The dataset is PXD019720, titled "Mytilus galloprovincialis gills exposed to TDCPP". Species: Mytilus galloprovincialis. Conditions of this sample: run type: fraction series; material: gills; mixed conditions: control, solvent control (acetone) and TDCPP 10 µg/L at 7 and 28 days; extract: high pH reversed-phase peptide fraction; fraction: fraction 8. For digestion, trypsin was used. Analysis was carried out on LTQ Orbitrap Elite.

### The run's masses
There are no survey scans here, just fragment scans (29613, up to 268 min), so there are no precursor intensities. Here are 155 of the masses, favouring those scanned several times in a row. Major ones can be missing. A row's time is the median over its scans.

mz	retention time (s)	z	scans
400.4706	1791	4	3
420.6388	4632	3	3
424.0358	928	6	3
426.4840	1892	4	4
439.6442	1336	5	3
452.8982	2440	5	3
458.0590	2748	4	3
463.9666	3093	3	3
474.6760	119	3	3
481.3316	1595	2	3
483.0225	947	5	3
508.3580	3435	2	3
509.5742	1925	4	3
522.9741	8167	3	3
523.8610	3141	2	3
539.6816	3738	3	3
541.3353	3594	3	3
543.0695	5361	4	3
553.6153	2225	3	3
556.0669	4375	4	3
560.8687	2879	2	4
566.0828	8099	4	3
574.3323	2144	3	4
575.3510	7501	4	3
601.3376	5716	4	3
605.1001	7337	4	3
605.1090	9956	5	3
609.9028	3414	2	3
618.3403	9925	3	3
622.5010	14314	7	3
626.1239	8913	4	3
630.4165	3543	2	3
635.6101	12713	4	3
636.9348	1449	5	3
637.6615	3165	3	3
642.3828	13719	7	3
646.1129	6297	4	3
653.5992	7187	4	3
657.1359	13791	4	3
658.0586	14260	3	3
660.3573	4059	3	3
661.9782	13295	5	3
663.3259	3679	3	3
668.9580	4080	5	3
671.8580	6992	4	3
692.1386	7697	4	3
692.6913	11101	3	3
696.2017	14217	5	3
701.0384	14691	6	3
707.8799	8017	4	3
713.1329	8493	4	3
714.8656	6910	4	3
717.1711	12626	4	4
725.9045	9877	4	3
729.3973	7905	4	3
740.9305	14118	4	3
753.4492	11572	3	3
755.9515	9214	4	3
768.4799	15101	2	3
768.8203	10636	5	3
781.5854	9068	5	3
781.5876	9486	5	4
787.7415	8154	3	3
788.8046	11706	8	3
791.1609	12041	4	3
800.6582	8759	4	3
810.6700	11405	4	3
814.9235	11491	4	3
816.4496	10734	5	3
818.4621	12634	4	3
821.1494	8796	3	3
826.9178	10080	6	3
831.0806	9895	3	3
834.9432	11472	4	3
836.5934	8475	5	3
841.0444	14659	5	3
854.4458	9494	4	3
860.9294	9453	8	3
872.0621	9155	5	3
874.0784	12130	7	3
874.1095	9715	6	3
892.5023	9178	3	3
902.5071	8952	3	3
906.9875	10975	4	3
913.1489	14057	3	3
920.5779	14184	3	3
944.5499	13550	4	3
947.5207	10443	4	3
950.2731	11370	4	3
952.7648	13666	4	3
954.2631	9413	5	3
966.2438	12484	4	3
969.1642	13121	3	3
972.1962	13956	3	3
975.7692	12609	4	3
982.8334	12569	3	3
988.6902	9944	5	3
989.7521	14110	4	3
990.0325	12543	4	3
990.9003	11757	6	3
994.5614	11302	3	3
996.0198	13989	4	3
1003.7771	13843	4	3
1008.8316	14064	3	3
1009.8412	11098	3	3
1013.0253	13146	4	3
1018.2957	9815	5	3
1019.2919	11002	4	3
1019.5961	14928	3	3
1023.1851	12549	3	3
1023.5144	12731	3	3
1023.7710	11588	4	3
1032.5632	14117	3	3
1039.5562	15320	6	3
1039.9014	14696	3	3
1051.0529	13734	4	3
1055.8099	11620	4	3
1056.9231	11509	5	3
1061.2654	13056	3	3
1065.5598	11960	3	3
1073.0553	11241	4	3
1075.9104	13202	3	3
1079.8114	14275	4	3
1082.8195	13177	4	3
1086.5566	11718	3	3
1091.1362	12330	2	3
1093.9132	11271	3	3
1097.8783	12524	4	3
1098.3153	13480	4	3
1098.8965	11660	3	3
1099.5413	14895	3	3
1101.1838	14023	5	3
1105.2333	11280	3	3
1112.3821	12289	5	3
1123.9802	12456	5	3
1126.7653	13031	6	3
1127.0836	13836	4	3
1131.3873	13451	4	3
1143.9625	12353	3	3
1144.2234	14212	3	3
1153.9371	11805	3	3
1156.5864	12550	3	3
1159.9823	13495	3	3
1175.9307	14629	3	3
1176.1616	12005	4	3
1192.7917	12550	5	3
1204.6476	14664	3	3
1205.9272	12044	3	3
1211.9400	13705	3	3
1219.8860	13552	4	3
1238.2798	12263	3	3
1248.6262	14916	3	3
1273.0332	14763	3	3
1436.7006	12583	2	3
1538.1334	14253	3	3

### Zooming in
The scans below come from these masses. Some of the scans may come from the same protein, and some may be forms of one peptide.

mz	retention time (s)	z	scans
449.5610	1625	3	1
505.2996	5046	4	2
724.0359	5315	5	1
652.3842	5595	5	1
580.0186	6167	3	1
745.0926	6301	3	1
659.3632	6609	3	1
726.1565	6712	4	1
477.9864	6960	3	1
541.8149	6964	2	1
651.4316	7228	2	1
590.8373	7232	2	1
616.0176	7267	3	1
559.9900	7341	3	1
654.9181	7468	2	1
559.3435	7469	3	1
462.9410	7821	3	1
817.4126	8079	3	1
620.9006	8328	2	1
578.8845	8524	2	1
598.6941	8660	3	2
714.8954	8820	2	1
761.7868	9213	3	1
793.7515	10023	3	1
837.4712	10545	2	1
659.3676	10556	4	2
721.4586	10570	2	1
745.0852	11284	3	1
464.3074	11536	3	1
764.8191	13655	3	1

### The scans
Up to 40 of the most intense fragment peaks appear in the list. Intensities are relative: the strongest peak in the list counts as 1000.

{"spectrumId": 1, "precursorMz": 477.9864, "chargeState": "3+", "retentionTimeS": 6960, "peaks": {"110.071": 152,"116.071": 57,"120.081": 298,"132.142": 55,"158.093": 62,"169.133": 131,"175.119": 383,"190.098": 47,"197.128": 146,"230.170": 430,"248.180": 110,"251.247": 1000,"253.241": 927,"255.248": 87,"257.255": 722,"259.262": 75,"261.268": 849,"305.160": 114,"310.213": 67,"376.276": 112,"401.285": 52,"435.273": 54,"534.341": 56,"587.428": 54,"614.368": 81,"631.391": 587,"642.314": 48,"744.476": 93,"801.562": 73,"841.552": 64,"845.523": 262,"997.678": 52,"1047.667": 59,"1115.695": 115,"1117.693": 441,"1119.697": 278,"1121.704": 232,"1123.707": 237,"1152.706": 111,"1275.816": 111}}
ID: (+229.16)-K(+229.16)TLPVIFR
Certainty: 0.99
Assigned peaks:
y1: 175.119
y3: 435.273
y4: 534.341
y5: 631.391
y6: 744.476
y7: 845.523
b1: 587.428
b3: 801.562
b3^2+: 401.285
b5: 997.678
y1-NH3: 158.093
y2-NH3: 305.160
y5-NH3: 614.368
internal LPV: 310.213
F immonium: 120.081
whole tag: 230.170

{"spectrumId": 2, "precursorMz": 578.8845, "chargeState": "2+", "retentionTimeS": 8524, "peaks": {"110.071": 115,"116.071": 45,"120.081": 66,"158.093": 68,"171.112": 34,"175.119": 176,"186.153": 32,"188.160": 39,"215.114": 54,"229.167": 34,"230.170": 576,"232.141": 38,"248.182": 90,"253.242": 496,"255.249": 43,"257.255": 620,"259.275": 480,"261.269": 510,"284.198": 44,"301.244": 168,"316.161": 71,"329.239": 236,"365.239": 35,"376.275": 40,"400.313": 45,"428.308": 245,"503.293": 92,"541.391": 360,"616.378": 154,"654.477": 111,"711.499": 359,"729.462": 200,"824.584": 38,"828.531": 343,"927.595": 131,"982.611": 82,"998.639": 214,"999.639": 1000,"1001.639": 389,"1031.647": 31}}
ID: (+229.16)-VVILGLTGR
Certainty: 0.99
Assigned peaks:
y1: 175.119
y2: 232.141
y5: 503.293
y6: 616.378
y7: 729.462
y7^2+: 365.239
y8: 828.531
b1: 329.239
b2: 428.308
b3: 541.391
b4: 654.477
b5: 711.499
b6: 824.584
y1-NH3: 158.093
y2-NH3: 215.114
y3-NH3: 316.161
a1: 301.244
a2: 400.313
internal ILG: 284.198
whole tag: 230.170

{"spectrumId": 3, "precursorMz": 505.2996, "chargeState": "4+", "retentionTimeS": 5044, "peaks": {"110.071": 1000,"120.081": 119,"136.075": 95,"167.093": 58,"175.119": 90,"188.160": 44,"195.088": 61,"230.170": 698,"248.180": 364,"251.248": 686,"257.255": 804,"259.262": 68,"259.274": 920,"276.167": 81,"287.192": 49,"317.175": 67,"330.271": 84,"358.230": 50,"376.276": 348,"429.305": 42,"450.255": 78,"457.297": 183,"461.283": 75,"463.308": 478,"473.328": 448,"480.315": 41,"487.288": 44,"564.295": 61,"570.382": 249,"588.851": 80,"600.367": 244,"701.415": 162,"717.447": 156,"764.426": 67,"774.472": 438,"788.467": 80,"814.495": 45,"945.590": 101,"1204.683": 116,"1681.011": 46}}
ID: (+229.16)-GYNK(+229.16)PWLTHSK(+229.16)
Certainty: 0.99
Assigned peaks:
y1: 376.276
y2: 463.308
y3: 600.367
y4: 701.415
y5: 814.495
b1: 287.192
b2: 450.255
b3: 564.295
b4^2+: 461.283
b6: 1204.683
H immonium: 110.071
Y immonium: 136.075
whole tag: 230.170

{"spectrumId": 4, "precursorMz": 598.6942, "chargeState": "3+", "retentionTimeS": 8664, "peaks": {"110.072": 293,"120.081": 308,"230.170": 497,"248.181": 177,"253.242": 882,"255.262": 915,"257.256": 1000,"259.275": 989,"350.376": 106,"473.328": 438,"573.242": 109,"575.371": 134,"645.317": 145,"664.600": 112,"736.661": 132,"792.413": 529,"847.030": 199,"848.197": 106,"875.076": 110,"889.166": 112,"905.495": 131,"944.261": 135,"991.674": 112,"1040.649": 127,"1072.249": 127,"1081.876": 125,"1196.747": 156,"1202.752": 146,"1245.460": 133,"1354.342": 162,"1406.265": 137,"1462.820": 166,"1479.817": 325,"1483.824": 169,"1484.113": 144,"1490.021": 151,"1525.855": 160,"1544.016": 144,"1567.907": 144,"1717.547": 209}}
ID: (+229.16)-SQFAEIFLRPK(+229.16)
Certainty: 0.90
Assigned peaks:
y2: 473.328
y8: 1202.752
b5: 792.413
b6: 905.495
F immonium: 120.081
whole tag: 230.170

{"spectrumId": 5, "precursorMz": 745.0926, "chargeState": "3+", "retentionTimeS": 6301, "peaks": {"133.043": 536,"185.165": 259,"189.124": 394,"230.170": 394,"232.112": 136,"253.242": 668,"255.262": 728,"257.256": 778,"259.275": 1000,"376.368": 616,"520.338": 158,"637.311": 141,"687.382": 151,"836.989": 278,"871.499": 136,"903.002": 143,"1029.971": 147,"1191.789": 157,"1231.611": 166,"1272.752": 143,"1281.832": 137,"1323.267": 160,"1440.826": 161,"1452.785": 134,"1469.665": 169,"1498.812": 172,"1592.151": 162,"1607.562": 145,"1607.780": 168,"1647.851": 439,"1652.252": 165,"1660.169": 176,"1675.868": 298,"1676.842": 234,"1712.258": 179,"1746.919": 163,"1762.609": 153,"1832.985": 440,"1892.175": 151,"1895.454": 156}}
ID: EAEK(+229.16)K(+229.16)INSVGGTC(+57.02)VLVA
Certainty: 0.70
Assigned peaks:
y2: 189.124
b4: 687.382
b12^2+: 836.989
b13: 1832.985
b9-NH3: 1440.826
C(cam) immonium: 133.043
whole tag: 230.170

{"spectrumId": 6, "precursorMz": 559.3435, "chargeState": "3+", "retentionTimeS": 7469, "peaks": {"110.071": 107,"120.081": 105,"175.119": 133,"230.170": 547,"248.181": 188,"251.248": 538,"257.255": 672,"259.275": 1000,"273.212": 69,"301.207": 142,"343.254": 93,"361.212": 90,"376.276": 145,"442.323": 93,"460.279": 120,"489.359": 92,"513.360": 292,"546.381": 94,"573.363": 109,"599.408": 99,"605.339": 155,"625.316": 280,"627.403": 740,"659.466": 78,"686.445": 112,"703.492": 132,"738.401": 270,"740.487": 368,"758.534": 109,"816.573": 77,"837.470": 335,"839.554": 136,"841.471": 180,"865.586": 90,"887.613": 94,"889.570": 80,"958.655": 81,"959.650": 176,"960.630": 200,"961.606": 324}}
ID: (+229.16)-LVANLVVLGHQQR
Certainty: 0.99
Assigned peaks:
y1: 175.119
y5: 625.316
y6: 738.401
y7: 837.470
b1: 343.254
b2: 442.323
b3: 513.360
b4: 627.403
b5: 740.487
b6: 839.554
a4: 599.408
H immonium: 110.071
whole tag: 230.170

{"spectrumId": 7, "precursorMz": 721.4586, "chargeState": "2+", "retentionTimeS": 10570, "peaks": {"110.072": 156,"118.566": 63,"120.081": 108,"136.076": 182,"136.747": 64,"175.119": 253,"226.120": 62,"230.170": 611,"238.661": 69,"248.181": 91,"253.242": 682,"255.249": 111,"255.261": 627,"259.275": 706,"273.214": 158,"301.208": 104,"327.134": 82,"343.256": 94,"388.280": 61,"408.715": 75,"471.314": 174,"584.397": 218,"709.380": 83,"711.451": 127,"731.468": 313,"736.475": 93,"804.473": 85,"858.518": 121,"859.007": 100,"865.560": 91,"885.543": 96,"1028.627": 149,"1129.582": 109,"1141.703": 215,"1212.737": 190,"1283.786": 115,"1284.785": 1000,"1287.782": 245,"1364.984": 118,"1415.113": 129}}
ID: (+229.16)-ALGIFPGAVVLR
Certainty: 0.99
Assigned peaks:
y1: 175.119
y7: 711.451
y8: 858.518
y10: 1028.627
y11: 1141.703
b1: 301.208
b3: 471.314
b4: 584.397
b5: 731.468
b7: 885.543
a1: 273.214
internal PGA: 226.120
F immonium: 120.081
whole tag: 230.170

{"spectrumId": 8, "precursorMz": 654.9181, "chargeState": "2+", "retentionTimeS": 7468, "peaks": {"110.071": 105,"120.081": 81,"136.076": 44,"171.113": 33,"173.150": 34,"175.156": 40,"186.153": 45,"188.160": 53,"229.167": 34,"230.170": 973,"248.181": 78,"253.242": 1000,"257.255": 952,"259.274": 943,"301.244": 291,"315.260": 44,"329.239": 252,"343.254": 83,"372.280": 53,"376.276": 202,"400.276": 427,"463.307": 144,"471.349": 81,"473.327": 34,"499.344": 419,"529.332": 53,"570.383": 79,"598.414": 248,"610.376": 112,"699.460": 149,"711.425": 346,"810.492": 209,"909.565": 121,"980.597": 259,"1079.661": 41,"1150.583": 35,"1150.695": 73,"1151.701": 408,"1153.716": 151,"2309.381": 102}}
ID: (+229.16)-VAVVTFSK(+229.16)
Certainty: 0.99
Assigned peaks:
y1: 376.276
y2: 463.307
y3: 610.376
y4: 711.425
y5: 810.492
y6: 909.565
y7: 980.597
b1: 329.239
b2: 400.276
b3: 499.344
b4: 598.414
b5: 699.460
a1: 301.244
a2: 372.280
a3: 471.349
F immonium: 120.081
whole tag: 230.170

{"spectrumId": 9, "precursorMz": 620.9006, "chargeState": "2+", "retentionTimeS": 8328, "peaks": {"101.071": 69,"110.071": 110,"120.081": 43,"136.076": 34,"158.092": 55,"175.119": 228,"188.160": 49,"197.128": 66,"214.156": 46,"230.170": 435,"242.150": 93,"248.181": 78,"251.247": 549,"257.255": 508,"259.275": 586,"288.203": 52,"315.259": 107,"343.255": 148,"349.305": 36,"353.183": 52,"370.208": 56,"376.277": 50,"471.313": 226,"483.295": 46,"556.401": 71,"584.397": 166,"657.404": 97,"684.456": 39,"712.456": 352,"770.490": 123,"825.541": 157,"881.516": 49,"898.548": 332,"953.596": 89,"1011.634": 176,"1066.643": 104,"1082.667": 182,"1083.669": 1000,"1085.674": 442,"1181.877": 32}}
ID: (+229.16)-LQLQLQLR
Certainty: 0.99
Assigned peaks:
y1: 175.119
y2: 288.203
y5: 657.404
y6: 770.490
y7: 898.548
b1: 343.255
b2: 471.313
b3: 584.397
b4: 712.456
b5: 825.541
b6: 953.596
y1-NH3: 158.092
y7-NH3: 881.516
a1: 315.259
a3: 556.401
internal QLQ: 370.208
internal QLQL: 483.295
Q immonium: 101.071
whole tag: 230.170

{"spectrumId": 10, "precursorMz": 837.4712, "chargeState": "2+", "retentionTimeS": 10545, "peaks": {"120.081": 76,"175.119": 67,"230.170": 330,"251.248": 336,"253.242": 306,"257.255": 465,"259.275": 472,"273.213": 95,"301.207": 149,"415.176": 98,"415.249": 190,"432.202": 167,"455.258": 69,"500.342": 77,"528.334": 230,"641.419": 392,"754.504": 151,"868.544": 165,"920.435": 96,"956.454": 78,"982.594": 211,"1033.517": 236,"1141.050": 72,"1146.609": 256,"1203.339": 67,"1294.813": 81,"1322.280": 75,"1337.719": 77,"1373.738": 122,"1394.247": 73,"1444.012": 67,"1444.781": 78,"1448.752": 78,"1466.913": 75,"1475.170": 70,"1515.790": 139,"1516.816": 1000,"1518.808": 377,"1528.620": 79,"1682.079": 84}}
ID: (+229.16)-ANLLINNIFPC(+57.02)R
Certainty: 0.99
Assigned peaks:
y1: 175.119
y3: 432.202
y7: 920.435
y8: 1033.517
y9: 1146.609
y11: 1373.738
b1: 301.207
b2: 415.249
b3: 528.334
b4: 641.419
b5: 754.504
b6: 868.544
b7: 982.594
y3-NH3: 415.176
a1: 273.213
a3: 500.342
internal LINN: 455.258
F immonium: 120.081
whole tag: 230.170

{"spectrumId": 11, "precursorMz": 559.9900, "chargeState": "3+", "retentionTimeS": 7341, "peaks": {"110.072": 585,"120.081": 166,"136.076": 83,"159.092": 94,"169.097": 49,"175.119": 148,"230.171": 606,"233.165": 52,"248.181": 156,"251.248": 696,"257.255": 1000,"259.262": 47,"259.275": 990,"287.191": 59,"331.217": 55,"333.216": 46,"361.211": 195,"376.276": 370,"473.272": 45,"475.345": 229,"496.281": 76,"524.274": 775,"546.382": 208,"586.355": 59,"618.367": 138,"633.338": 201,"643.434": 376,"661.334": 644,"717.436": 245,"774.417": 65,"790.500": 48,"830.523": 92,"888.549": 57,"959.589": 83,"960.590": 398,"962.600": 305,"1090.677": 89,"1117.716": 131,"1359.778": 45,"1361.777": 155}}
ID: (+229.16)-MYHLFNPAVK(+229.16)
Certainty: 0.99
Assigned peaks:
y1: 376.276
y2: 475.345
y3: 546.382
y4: 643.434
b1: 361.211
b2: 524.274
b3: 661.334
b4: 774.417
a1: 333.216
a2: 496.281
a3: 633.338
internal PA: 169.097
H immonium: 110.072
F immonium: 120.081
Y immonium: 136.076
whole tag: 230.171

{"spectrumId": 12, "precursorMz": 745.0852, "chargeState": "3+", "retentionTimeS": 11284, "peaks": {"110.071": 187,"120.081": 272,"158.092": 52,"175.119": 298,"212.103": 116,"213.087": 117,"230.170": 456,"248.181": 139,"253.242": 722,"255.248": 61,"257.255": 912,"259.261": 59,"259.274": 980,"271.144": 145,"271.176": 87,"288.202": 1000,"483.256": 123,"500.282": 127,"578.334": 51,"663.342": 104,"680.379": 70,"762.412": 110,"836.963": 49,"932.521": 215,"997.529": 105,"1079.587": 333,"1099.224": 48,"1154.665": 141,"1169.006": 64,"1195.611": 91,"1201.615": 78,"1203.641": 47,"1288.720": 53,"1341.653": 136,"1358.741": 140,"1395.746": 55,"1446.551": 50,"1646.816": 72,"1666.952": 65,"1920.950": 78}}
ID: (+229.16)-K(+229.16)GTFFDFGIVYPDLR
Certainty: 0.99
Assigned peaks:
y1: 175.119
y2: 288.202
y4: 500.282
y5: 663.342
y6: 762.412
y8: 932.521
y9: 1079.587
y14: 1646.816
b6: 1154.665
b8: 1358.741
y1-NH3: 158.092
y2-NH3: 271.176
y4-NH3: 483.256
F immonium: 120.081
whole tag: 230.170

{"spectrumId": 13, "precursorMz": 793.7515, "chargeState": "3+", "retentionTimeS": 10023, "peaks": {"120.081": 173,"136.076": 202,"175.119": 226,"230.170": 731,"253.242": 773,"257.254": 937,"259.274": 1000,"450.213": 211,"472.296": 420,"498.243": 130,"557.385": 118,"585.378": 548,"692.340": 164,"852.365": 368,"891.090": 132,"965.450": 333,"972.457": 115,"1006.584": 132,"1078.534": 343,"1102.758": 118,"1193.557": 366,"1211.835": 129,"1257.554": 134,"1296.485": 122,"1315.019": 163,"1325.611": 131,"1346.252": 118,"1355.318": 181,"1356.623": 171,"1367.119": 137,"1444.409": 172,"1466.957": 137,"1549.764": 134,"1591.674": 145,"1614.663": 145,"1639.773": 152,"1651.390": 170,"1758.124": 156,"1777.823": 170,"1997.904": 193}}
ID: (+229.16)-IEIPANRYDLLC(+57.02)IEGMSR
Certainty: 0.99
Assigned peaks:
y1: 175.119
y4: 450.213
y6: 692.340
y7: 852.365
y8: 965.450
y9: 1078.534
y10: 1193.557
y11: 1356.623
b2: 472.296
b3: 585.378
y15-NH3: 1777.823
b7-NH3: 1006.584
a3: 557.385
Y immonium: 136.076
whole tag: 230.170

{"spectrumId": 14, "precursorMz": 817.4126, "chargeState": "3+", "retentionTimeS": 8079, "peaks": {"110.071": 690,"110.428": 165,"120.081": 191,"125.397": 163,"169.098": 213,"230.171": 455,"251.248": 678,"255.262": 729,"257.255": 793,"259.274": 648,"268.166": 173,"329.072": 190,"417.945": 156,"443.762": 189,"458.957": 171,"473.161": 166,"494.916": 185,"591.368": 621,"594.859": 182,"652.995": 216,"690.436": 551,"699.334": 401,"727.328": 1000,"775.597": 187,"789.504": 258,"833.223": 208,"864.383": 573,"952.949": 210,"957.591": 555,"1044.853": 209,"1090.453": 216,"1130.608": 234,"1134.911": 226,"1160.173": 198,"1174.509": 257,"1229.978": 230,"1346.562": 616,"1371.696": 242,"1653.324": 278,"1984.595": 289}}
ID: (+229.16)-YC(+57.02)SSHFYGDFPAVVNTK(+229.16)
Certainty: 0.99
Assigned peaks:
y3: 591.368
y4: 690.436
y5: 789.504
y7: 957.591
b4: 727.328
b5: 864.383
b7: 1174.509
b9: 1346.562
a4: 699.334
internal PAV: 268.166
H immonium: 110.071
F immonium: 120.081
whole tag: 230.171

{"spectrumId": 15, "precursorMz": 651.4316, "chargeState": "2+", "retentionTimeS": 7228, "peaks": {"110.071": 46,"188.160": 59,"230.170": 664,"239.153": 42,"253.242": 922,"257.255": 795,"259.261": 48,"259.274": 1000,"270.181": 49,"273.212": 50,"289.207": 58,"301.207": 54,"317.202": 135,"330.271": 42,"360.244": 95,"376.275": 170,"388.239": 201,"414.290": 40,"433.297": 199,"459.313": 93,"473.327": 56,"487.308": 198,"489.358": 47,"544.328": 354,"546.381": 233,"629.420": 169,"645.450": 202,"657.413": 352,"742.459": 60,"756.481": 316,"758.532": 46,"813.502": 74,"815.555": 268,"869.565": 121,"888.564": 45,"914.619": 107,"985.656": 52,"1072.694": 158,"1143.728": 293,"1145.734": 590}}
ID: (+229.16)-SAVGIVIGK(+229.16)
Certainty: 0.99
Assigned peaks:
y1: 376.275
y2: 433.297
y3: 546.381
y4: 645.450
y5: 758.532
y6: 815.555
y7: 914.619
y8: 985.656
b1: 317.202
b2: 388.239
b3: 487.308
b4: 544.328
b5: 657.413
b6: 756.481
b7: 869.565
a1: 289.207
a2: 360.244
a3: 459.313
a5: 629.420
internal VGI: 270.181
whole tag: 230.170

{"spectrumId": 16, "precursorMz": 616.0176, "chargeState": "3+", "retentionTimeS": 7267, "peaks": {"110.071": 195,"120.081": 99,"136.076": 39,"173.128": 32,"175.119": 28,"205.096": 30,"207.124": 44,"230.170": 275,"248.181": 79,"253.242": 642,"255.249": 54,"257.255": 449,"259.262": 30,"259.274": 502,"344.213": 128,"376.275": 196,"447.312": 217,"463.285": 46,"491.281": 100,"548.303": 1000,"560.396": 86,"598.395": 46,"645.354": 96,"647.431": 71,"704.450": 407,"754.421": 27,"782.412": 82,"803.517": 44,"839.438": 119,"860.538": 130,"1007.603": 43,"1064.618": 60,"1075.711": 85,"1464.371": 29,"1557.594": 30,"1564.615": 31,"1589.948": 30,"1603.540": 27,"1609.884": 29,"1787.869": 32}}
ID: (+229.16)-NFGPHGFGVGSLAK(+229.16)
Certainty: 0.99
Assigned peaks:
y1: 376.275
y2: 447.312
y3: 560.396
y4: 647.431
y5: 704.450
y6: 803.517
y7: 860.538
y8: 1007.603
b1: 344.213
b2: 491.281
b3: 548.303
b4: 645.354
b5: 782.412
b6: 839.438
a2: 463.285
a5: 754.421
internal FG: 205.096
H immonium: 110.071
F immonium: 120.081
whole tag: 230.170

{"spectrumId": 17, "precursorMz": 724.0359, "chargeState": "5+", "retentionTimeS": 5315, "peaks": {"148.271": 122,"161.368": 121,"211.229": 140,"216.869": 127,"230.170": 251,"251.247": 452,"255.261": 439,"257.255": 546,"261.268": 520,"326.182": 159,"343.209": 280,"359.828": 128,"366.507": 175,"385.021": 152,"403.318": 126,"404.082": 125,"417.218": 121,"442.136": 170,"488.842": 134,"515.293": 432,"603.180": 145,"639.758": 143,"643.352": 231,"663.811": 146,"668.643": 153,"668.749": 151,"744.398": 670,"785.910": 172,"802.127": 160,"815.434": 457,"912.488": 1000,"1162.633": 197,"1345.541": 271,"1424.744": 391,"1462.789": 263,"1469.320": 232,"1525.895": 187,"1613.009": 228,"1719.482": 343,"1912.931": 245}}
ID: (+229.16)-K(+229.16)SNILDK(+229.16)PIHK(+229.16)PTAAATPATQATPAR isolated at M+1
Certainty: 0.90
Assigned peaks:
y3: 343.209
y5: 515.293
y6: 643.352
y7: 744.398
y8: 815.434
y9: 912.488
y15: 1424.744
y3-NH3: 326.182
whole tag: 230.170

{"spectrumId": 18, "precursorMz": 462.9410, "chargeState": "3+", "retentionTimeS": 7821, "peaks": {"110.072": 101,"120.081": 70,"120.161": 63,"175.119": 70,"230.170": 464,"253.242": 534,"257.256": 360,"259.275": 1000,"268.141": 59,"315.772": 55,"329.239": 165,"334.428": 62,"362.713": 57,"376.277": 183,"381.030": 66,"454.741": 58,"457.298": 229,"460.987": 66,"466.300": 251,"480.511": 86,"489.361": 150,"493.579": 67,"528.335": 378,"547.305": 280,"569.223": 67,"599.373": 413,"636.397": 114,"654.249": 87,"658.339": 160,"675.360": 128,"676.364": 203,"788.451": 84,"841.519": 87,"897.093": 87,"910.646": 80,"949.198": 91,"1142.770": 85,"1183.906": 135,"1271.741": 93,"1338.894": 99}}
ID: (+229.16)-VQAAIQMIQR
Certainty: 0.99
Assigned peaks:
y1: 175.119
y4: 547.305
y5: 675.360
y6: 788.451
b1: 329.239
b2: 457.298
b3: 528.335
b4: 599.373
y5-NH3: 658.339
whole tag: 230.170

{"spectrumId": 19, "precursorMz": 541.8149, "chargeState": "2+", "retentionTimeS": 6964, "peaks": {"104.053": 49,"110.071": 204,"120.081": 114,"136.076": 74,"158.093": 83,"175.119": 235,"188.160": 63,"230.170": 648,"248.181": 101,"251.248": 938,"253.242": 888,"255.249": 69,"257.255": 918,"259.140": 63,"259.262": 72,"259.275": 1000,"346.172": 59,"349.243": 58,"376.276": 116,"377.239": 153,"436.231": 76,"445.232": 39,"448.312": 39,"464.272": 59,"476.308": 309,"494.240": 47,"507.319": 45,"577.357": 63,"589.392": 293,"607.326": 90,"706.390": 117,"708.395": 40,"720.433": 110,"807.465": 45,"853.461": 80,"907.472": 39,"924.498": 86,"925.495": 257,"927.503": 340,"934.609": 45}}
ID: (+229.16)-FVIMSTR
Certainty: 0.99
Assigned peaks:
y1: 175.119
y4: 494.240
y5: 607.326
y6: 706.390
b1: 377.239
b2: 476.308
b3: 589.392
b4: 720.433
b5: 807.465
y1-NH3: 158.093
y2-NH3: 259.140
y3-NH3: 346.172
a1: 349.243
a2: 448.312
M immonium: 104.053
F immonium: 120.081
whole tag: 230.170

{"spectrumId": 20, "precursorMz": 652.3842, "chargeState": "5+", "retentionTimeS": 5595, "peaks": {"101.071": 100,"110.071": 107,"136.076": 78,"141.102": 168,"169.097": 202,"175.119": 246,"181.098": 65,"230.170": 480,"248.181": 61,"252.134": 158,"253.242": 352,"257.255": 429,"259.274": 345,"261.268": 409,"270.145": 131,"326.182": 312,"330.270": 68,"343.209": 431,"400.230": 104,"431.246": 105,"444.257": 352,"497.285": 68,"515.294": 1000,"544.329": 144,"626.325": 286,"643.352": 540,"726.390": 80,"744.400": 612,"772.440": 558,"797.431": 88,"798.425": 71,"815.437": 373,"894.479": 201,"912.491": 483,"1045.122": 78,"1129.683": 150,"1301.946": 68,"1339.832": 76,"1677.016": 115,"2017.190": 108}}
ID: (+229.16)-SNILDK(+229.16)PIHK(+229.16)PTAAATPATQATPAR
Certainty: 0.99
Assigned peaks:
y1: 175.119
y3: 343.209
y4: 444.257
y5: 515.294
y6: 643.352
y7: 744.400
y8: 815.437
y9: 912.491
b2: 431.246
b3: 544.329
b5: 772.440
b8: 1339.832
y3-NH3: 326.182
y5-H2O: 497.285
y6-NH3: 626.325
y7-H2O: 726.390
y8-H2O: 797.431
y9-H2O: 894.479
internal PA-CO: 141.102
internal PA: 169.097
internal PTA-H2O: 252.134
internal PTA: 270.145
Q immonium: 101.071
H immonium: 110.071
whole tag: 230.170

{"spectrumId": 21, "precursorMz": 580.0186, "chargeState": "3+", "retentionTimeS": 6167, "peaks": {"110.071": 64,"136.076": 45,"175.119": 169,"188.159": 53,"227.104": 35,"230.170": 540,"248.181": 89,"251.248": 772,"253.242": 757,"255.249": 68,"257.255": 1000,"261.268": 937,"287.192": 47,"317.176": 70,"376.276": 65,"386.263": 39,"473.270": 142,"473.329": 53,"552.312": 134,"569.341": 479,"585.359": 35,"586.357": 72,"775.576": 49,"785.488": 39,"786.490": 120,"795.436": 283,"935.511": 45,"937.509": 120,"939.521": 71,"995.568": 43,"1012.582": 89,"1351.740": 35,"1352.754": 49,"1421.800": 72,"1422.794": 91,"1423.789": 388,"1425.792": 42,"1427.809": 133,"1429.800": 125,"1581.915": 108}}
ID: (+229.16)-GWIK(+229.16)PEPPVTR
Certainty: 0.99
Assigned peaks:
y1: 175.119
y5: 569.341
y7: 795.436
b1: 287.192
b2: 473.270
b3: 586.357
b6^2+: 585.359
y5-NH3: 552.312
whole tag: 230.170

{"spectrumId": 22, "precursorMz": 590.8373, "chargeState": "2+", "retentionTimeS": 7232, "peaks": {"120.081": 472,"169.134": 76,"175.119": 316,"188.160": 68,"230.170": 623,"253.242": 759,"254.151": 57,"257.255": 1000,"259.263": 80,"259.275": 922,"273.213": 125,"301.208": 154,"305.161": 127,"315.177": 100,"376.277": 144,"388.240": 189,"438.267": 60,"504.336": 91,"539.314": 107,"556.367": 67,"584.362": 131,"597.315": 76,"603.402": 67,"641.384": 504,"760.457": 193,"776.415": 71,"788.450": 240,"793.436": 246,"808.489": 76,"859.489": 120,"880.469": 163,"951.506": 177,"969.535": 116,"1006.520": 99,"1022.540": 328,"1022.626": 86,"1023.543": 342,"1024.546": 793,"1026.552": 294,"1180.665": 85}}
ID: (+229.16)-ASPVGFAFR
Certainty: 0.99
Assigned peaks:
y1: 175.119
y5: 597.315
y7: 793.436
y8: 880.469
b1: 301.208
b2: 388.240
b4: 584.362
b5: 641.384
b6: 788.450
b7: 859.489
y2-NH3: 305.161
y7-NH3: 776.415
a1: 273.213
a4: 556.367
a6: 760.457
precursor: 1180.665
internal PVG: 254.151
F immonium: 120.081
whole tag: 230.170
Apparently also in the isolation window: (+229.16)-AHTIVGITFVQK(+229.16), charge 3, m/z 591.37; its peaks: y1 376.277, b2 438.267, y2 504.336, b3 539.314, y3 603.402, b6 808.489, b8 1022.626

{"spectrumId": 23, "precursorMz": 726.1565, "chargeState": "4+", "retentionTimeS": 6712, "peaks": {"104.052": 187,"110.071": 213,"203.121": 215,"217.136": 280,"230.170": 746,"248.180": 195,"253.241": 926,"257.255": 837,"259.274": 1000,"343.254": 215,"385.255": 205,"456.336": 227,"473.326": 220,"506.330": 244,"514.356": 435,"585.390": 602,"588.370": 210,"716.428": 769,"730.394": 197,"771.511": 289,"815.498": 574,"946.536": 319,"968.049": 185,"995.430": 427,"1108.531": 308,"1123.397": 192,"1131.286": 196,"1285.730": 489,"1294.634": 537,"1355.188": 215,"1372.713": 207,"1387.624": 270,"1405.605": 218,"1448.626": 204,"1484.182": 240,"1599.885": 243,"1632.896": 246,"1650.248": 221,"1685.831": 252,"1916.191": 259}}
ID: AGVK(+229.16)MVMIQDSNIQTANEK(+229.16)PLR
Certainty: 0.90
Assigned peaks:
y3: 385.255
y9: 1285.730
y12: 1599.885
b4: 585.390
b5: 716.428
b6: 815.498
b7: 946.536
b11-NH3: 1372.713
internal GVK(+229.16): 514.356
internal VK(+229.16)M: 588.370
M immonium: 104.052
whole tag: 230.170

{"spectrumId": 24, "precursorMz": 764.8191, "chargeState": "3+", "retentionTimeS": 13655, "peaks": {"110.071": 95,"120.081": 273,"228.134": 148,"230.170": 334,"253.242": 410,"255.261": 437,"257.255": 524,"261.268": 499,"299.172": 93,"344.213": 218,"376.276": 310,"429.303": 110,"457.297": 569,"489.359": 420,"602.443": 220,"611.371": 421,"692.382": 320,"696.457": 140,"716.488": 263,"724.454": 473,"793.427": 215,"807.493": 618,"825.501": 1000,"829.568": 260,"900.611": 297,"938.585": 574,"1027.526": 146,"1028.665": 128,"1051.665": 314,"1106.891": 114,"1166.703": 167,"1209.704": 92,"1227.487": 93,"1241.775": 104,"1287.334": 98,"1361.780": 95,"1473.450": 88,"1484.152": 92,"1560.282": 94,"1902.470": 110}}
ID: (+229.16)-NIPGITLINVQALNLLK(+229.16)
Certainty: 0.99
Assigned peaks:
y1: 376.276
y2: 489.359
y3: 602.443
y4: 716.488
y5: 829.568
y6: 900.611
y7: 1028.665
y9: 1241.775
b1: 344.213
b2: 457.297
b4: 611.371
b5: 724.454
b6: 825.501
b7: 938.585
b8: 1051.665
b6-H2O: 807.493
a2: 429.303
a5: 696.457
internal IN: 228.134
internal VQA: 299.172
whole tag: 230.170

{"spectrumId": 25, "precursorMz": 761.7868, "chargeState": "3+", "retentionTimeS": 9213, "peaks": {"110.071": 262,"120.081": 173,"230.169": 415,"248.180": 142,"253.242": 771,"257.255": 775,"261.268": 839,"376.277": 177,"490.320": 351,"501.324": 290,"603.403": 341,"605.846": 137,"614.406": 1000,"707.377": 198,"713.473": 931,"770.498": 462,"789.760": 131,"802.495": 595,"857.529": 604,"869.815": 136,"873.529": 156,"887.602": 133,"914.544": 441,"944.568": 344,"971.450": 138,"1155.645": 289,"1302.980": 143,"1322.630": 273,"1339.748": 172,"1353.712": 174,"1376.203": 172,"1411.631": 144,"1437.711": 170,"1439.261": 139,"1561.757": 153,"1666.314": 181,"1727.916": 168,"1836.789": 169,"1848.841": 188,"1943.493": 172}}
ID: (+229.16)-TVAIVGSGPSGLAAAAQLNK(+229.16)
Certainty: 0.99
Assigned peaks:
y1: 376.277
y2: 490.320
y3: 603.403
y5: 802.495
y6: 873.529
y7: 944.568
b3: 501.324
b4: 614.406
b5: 713.473
b6: 770.498
b7: 857.529
b8: 914.544
b11: 1155.645
whole tag: 230.169

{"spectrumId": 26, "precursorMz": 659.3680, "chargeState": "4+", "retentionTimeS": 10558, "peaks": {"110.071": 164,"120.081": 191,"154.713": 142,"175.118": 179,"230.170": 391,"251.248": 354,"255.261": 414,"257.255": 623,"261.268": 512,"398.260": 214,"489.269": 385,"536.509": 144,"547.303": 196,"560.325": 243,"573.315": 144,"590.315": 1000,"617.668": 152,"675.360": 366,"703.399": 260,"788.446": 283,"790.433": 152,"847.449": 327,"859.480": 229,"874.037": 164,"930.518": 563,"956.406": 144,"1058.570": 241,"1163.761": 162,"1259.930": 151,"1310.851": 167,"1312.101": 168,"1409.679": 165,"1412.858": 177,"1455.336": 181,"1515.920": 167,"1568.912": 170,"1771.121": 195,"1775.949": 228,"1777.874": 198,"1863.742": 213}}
Compared with scan 18, the neutral mass is about 1247.64 Da heavier. The peaks in common include scan 18's y1, y4, y5 and y6. Moved by the same mass: scan 18's b3 to 1775.949 (b13 here).
ID: (+229.16)-VC(+57.02)TISGASDK(+229.16)VQAAIQMIQR
Certainty: 0.99
Assigned peaks:
y1: 175.118
y4: 547.303
y5: 675.360
y6: 788.446
y7: 859.480
y8: 930.518
y9: 1058.570
b2: 489.269
b3: 590.315
b4: 703.399
b5: 790.433
b6: 847.449
b13: 1775.949
internal SDK(+229.16): 560.325
whole tag: 230.170

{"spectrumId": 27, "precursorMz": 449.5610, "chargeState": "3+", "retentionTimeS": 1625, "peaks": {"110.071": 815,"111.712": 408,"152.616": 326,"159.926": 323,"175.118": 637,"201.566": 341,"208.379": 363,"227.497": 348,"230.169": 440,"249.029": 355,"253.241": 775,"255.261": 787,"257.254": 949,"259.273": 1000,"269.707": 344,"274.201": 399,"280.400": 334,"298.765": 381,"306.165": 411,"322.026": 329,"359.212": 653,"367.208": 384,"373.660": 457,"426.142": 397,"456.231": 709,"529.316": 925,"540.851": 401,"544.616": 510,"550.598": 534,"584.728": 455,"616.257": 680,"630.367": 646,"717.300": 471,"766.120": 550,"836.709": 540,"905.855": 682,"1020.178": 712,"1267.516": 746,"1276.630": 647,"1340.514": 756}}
ID: (+229.16)-EIGTTC(+57.02)SGHR
Certainty: 0.99
Assigned peaks:
y1: 175.118
y4: 456.231
y5: 616.257
y6: 717.300
b1: 359.212
b3: 529.316
b4: 630.367
H immonium: 110.071
whole tag: 230.169

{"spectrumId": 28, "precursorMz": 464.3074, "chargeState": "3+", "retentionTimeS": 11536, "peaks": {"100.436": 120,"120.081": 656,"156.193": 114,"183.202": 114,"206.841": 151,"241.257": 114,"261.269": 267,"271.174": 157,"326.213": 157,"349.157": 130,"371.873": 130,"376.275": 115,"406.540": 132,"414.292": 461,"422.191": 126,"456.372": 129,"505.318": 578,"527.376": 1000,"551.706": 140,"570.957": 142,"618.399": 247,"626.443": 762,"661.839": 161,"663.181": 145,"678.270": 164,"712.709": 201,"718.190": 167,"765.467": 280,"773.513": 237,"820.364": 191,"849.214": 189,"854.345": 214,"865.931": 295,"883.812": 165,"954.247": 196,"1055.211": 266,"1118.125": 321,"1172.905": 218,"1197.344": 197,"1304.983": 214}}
ID: (+229.16)-ALLVFLEK(+229.16)
Certainty: 0.99
Assigned peaks:
y1: 376.275
y2: 505.318
y3: 618.399
y4: 765.467
b2: 414.292
b3: 527.376
b4: 626.443
b5: 773.513
F immonium: 120.081

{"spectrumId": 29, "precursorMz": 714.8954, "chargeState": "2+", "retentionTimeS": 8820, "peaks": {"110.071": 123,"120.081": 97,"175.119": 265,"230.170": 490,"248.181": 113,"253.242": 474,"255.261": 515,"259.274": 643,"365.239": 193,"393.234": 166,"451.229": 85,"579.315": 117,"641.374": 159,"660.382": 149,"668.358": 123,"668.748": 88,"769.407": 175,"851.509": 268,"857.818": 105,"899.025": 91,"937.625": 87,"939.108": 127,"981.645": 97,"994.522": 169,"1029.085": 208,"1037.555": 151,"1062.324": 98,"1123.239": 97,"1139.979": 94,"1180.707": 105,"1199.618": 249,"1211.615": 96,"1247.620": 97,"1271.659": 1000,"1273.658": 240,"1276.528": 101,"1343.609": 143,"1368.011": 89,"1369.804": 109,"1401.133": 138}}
ID: (+229.16)-YQFTPQFLR
Certainty: 0.98
Assigned peaks:
y1: 175.119
y5: 660.382
b1: 393.234
b3: 668.358
b4: 769.407
b6: 994.522
a1: 365.239
F immonium: 120.081
whole tag: 230.170

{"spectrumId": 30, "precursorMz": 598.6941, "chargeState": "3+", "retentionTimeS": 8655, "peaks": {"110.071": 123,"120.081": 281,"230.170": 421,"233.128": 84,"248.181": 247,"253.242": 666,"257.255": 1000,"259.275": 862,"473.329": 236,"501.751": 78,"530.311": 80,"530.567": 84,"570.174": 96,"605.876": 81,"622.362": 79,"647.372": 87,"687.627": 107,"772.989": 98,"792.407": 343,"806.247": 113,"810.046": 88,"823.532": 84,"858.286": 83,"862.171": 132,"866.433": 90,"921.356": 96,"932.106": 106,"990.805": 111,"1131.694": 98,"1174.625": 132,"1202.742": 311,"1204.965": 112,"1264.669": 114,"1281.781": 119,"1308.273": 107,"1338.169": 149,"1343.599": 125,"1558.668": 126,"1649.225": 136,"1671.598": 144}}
Same precursor as scan 4 and at about the same time. Shared peaks include that scan's b5, y2 and y8.
ID: (+229.16)-SQFAEIFLRPK(+229.16)
Certainty: 0.90
Assigned peaks:
y2: 473.329
y7: 1131.694
y8: 1202.742
b5: 792.407
F immonium: 120.081
whole tag: 230.170

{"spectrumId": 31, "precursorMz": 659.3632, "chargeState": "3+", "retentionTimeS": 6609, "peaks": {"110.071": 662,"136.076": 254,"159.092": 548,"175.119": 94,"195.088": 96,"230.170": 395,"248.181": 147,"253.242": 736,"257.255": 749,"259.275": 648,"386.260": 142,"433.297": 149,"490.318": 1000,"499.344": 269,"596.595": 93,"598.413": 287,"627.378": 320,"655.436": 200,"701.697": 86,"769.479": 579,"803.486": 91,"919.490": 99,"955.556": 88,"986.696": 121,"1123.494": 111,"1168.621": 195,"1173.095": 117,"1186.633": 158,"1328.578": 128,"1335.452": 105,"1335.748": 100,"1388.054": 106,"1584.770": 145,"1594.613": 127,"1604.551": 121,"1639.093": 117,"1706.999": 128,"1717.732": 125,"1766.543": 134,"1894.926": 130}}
ID: (+229.16)-GVLVGNWSGSYHGGK(+229.16)
Certainty: 0.99
Assigned peaks:
y2: 433.297
y3: 490.318
y4: 627.378
b2: 386.260
b3: 499.344
b4: 598.413
b5: 655.436
b6: 769.479
b7: 955.556
b10: 1186.633
b10-H2O: 1168.621
internal HG: 195.088
H immonium: 110.071
Y immonium: 136.076
W immonium: 159.092
whole tag: 230.170

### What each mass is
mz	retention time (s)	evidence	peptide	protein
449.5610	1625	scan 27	(+229.16)-EIGTTC(+57.02)SGHR	18 kDa Sin3-associated polypeptide (A0A8B6EMH5)
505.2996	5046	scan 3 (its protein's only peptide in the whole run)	(+229.16)-GYNK(+229.16)PWLTHSK(+229.16)	Uncharacterized protein (A0A8B6CFP2) (rests on one peptide)
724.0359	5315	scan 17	(+229.16)-K(+229.16)SNILDK(+229.16)PIHK(+229.16)PTAAATPATQATPAR isolated at M+1	Coronin-1B/1C/6 (A0A8B6EMU2)
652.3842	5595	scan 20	(+229.16)-SNILDK(+229.16)PIHK(+229.16)PTAAATPATQATPAR	Coronin-1B/1C/6 (A0A8B6EMU2)
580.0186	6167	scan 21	(+229.16)-GWIK(+229.16)PEPPVTR	Glutamate synthase (NADPH/NADH) (A0A8B6CAD4)
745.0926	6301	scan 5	EAEK(+229.16)K(+229.16)INSVGGTC(+57.02)VLVA (uncertain)	Large ribosomal subunit protein uL15 (A0A8B6G5G8), if the peptide is right
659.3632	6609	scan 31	(+229.16)-GVLVGNWSGSYHGGK(+229.16)	Transglutaminase 1 (A0A8B6CK43)
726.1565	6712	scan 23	AGVK(+229.16)MVMIQDSNIQTANEK(+229.16)PLR	Far upstream element-binding protein (A0A8B6FWW3)
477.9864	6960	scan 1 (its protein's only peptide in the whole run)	(+229.16)-K(+229.16)TLPVIFR	Uncharacterized protein (A0A8B6GI71) (rests on one peptide)
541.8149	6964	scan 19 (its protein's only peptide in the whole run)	(+229.16)-FVIMSTR	Ciliary microtubule inner protein 2C (A0A8B6CXZ8) (rests on one peptide)
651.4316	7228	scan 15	(+229.16)-SAVGIVIGK(+229.16)	Far upstream element-binding protein (A0A8B6FWW3)
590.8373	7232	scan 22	(+229.16)-ASPVGFAFR	Heparan sulfate proteoglycan 2 (Perlecan) (A0A8B6H9R0)
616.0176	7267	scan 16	(+229.16)-NFGPHGFGVGSLAK(+229.16)	Cysteine and glycine-rich protein (A0A8B6HEV7)
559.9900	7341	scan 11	(+229.16)-MYHLFNPAVK(+229.16)	Heparan sulfate proteoglycan 2 (Perlecan) (A0A8B6H9R0)
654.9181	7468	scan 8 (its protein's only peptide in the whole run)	(+229.16)-VAVVTFSK(+229.16)	Collagen, type VI, alpha (A0A8B6EL31) (rests on one peptide)
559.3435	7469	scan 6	(+229.16)-LVANLVVLGHQQR	RING-type E3 ubiquitin transferase (A0A8B6ES16)
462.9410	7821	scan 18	(+229.16)-VQAAIQMIQR	Far upstream element-binding protein (A0A8B6FWW3)
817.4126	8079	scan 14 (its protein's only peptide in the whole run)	(+229.16)-YC(+57.02)SSHFYGDFPAVVNTK(+229.16)	Uncharacterized protein (A0A8B6CUG7) (rests on one peptide)
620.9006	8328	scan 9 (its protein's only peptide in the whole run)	(+229.16)-LQLQLQLR	F-box protein 36 (A0A8B6GJP2) (rests on one peptide)
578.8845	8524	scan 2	(+229.16)-VVILGLTGR	Glutamate synthase (NADPH/NADH) (A0A8B6CAD4)
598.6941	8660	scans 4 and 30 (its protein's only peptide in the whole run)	(+229.16)-SQFAEIFLRPK(+229.16)	Nephrocystin-4 (A0A8B6CNR5) (rests on one peptide)
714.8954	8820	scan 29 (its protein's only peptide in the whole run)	(+229.16)-YQFTPQFLR	GMP phosphodiesterase delta subunit domain-containing protein (A0A8B6DU03) (rests on one peptide)
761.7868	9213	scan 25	(+229.16)-TVAIVGSGPSGLAAAAQLNK(+229.16)	Glutamate synthase (NADPH/NADH) (A0A8B6CAD4)
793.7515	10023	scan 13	(+229.16)-IEIPANRYDLLC(+57.02)IEGMSR	Phenylalanyl-tRNA synthetase beta chain (A0A8B6HDM8)
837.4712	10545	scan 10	(+229.16)-ANLLINNIFPC(+57.02)R	Heparan sulfate proteoglycan 2 (Perlecan) (A0A8B6H9R0)
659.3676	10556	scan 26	(+229.16)-VC(+57.02)TISGASDK(+229.16)VQAAIQMIQR	Far upstream element-binding protein (A0A8B6FWW3)
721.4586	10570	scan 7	(+229.16)-ALGIFPGAVVLR	RING-type E3 ubiquitin transferase (A0A8B6ES16)
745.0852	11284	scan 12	(+229.16)-K(+229.16)GTFFDFGIVYPDLR	18 kDa Sin3-associated polypeptide (A0A8B6EMH5)
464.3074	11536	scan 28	(+229.16)-ALLVFLEK(+229.16)	Phenylalanyl-tRNA synthetase beta chain (A0A8B6HDM8)
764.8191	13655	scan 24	(+229.16)-NIPGITLINVQALNLLK(+229.16)	Large subunit ribosomal protein L4e (A0A8B6BT14)

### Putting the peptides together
- Scans 2, 21 and 25: 3 peptides of Glutamate synthase (NADPH/NADH) (MGAL_10B036620, A0A8B6CAD4). These scans cover residues 85-93, 385-395 and 399-418 of its 749 residues.
- Scans 6 and 7: 2 peptides of RING-type E3 ubiquitin transferase (MGAL_10B066650, A0A8B6ES16). These scans cover residues 139-150 and 432-444 of its 859 residues.
- Scans 10, 11 and 22: 3 peptides of Heparan sulfate proteoglycan 2 (Perlecan) (MGAL_10B082162, A0A8B6H9R0). These scans cover residues 179-187, 214-225 and 2109-2118 of its 2284 residues.
- Scans 12 and 27: 2 peptides of 18 kDa Sin3-associated polypeptide (MGAL_10B019566, A0A8B6EMH5). These scans cover residues 80-94 and 102-111 of its 150 residues.
- Scans 13 and 28: 2 peptides of Phenylalanyl-tRNA synthetase beta chain (MGAL_10B005185, A0A8B6HDM8). These scans cover residues 55-80 of its 206 residues.
- Scans 15, 18, 23 and 26: 4 peptides of Far upstream element-binding protein (MGAL_10B027877, A0A8B6FWW3). These scans cover residues 240-261, 310-318 and 347-366 of its 727 residues.
- Scans 17 and 20: 2 peptides of Coronin-1B/1C/6 (MGAL_10B050757, A0A8B6EMU2). These scans cover residues 197-222 of its 303 residues.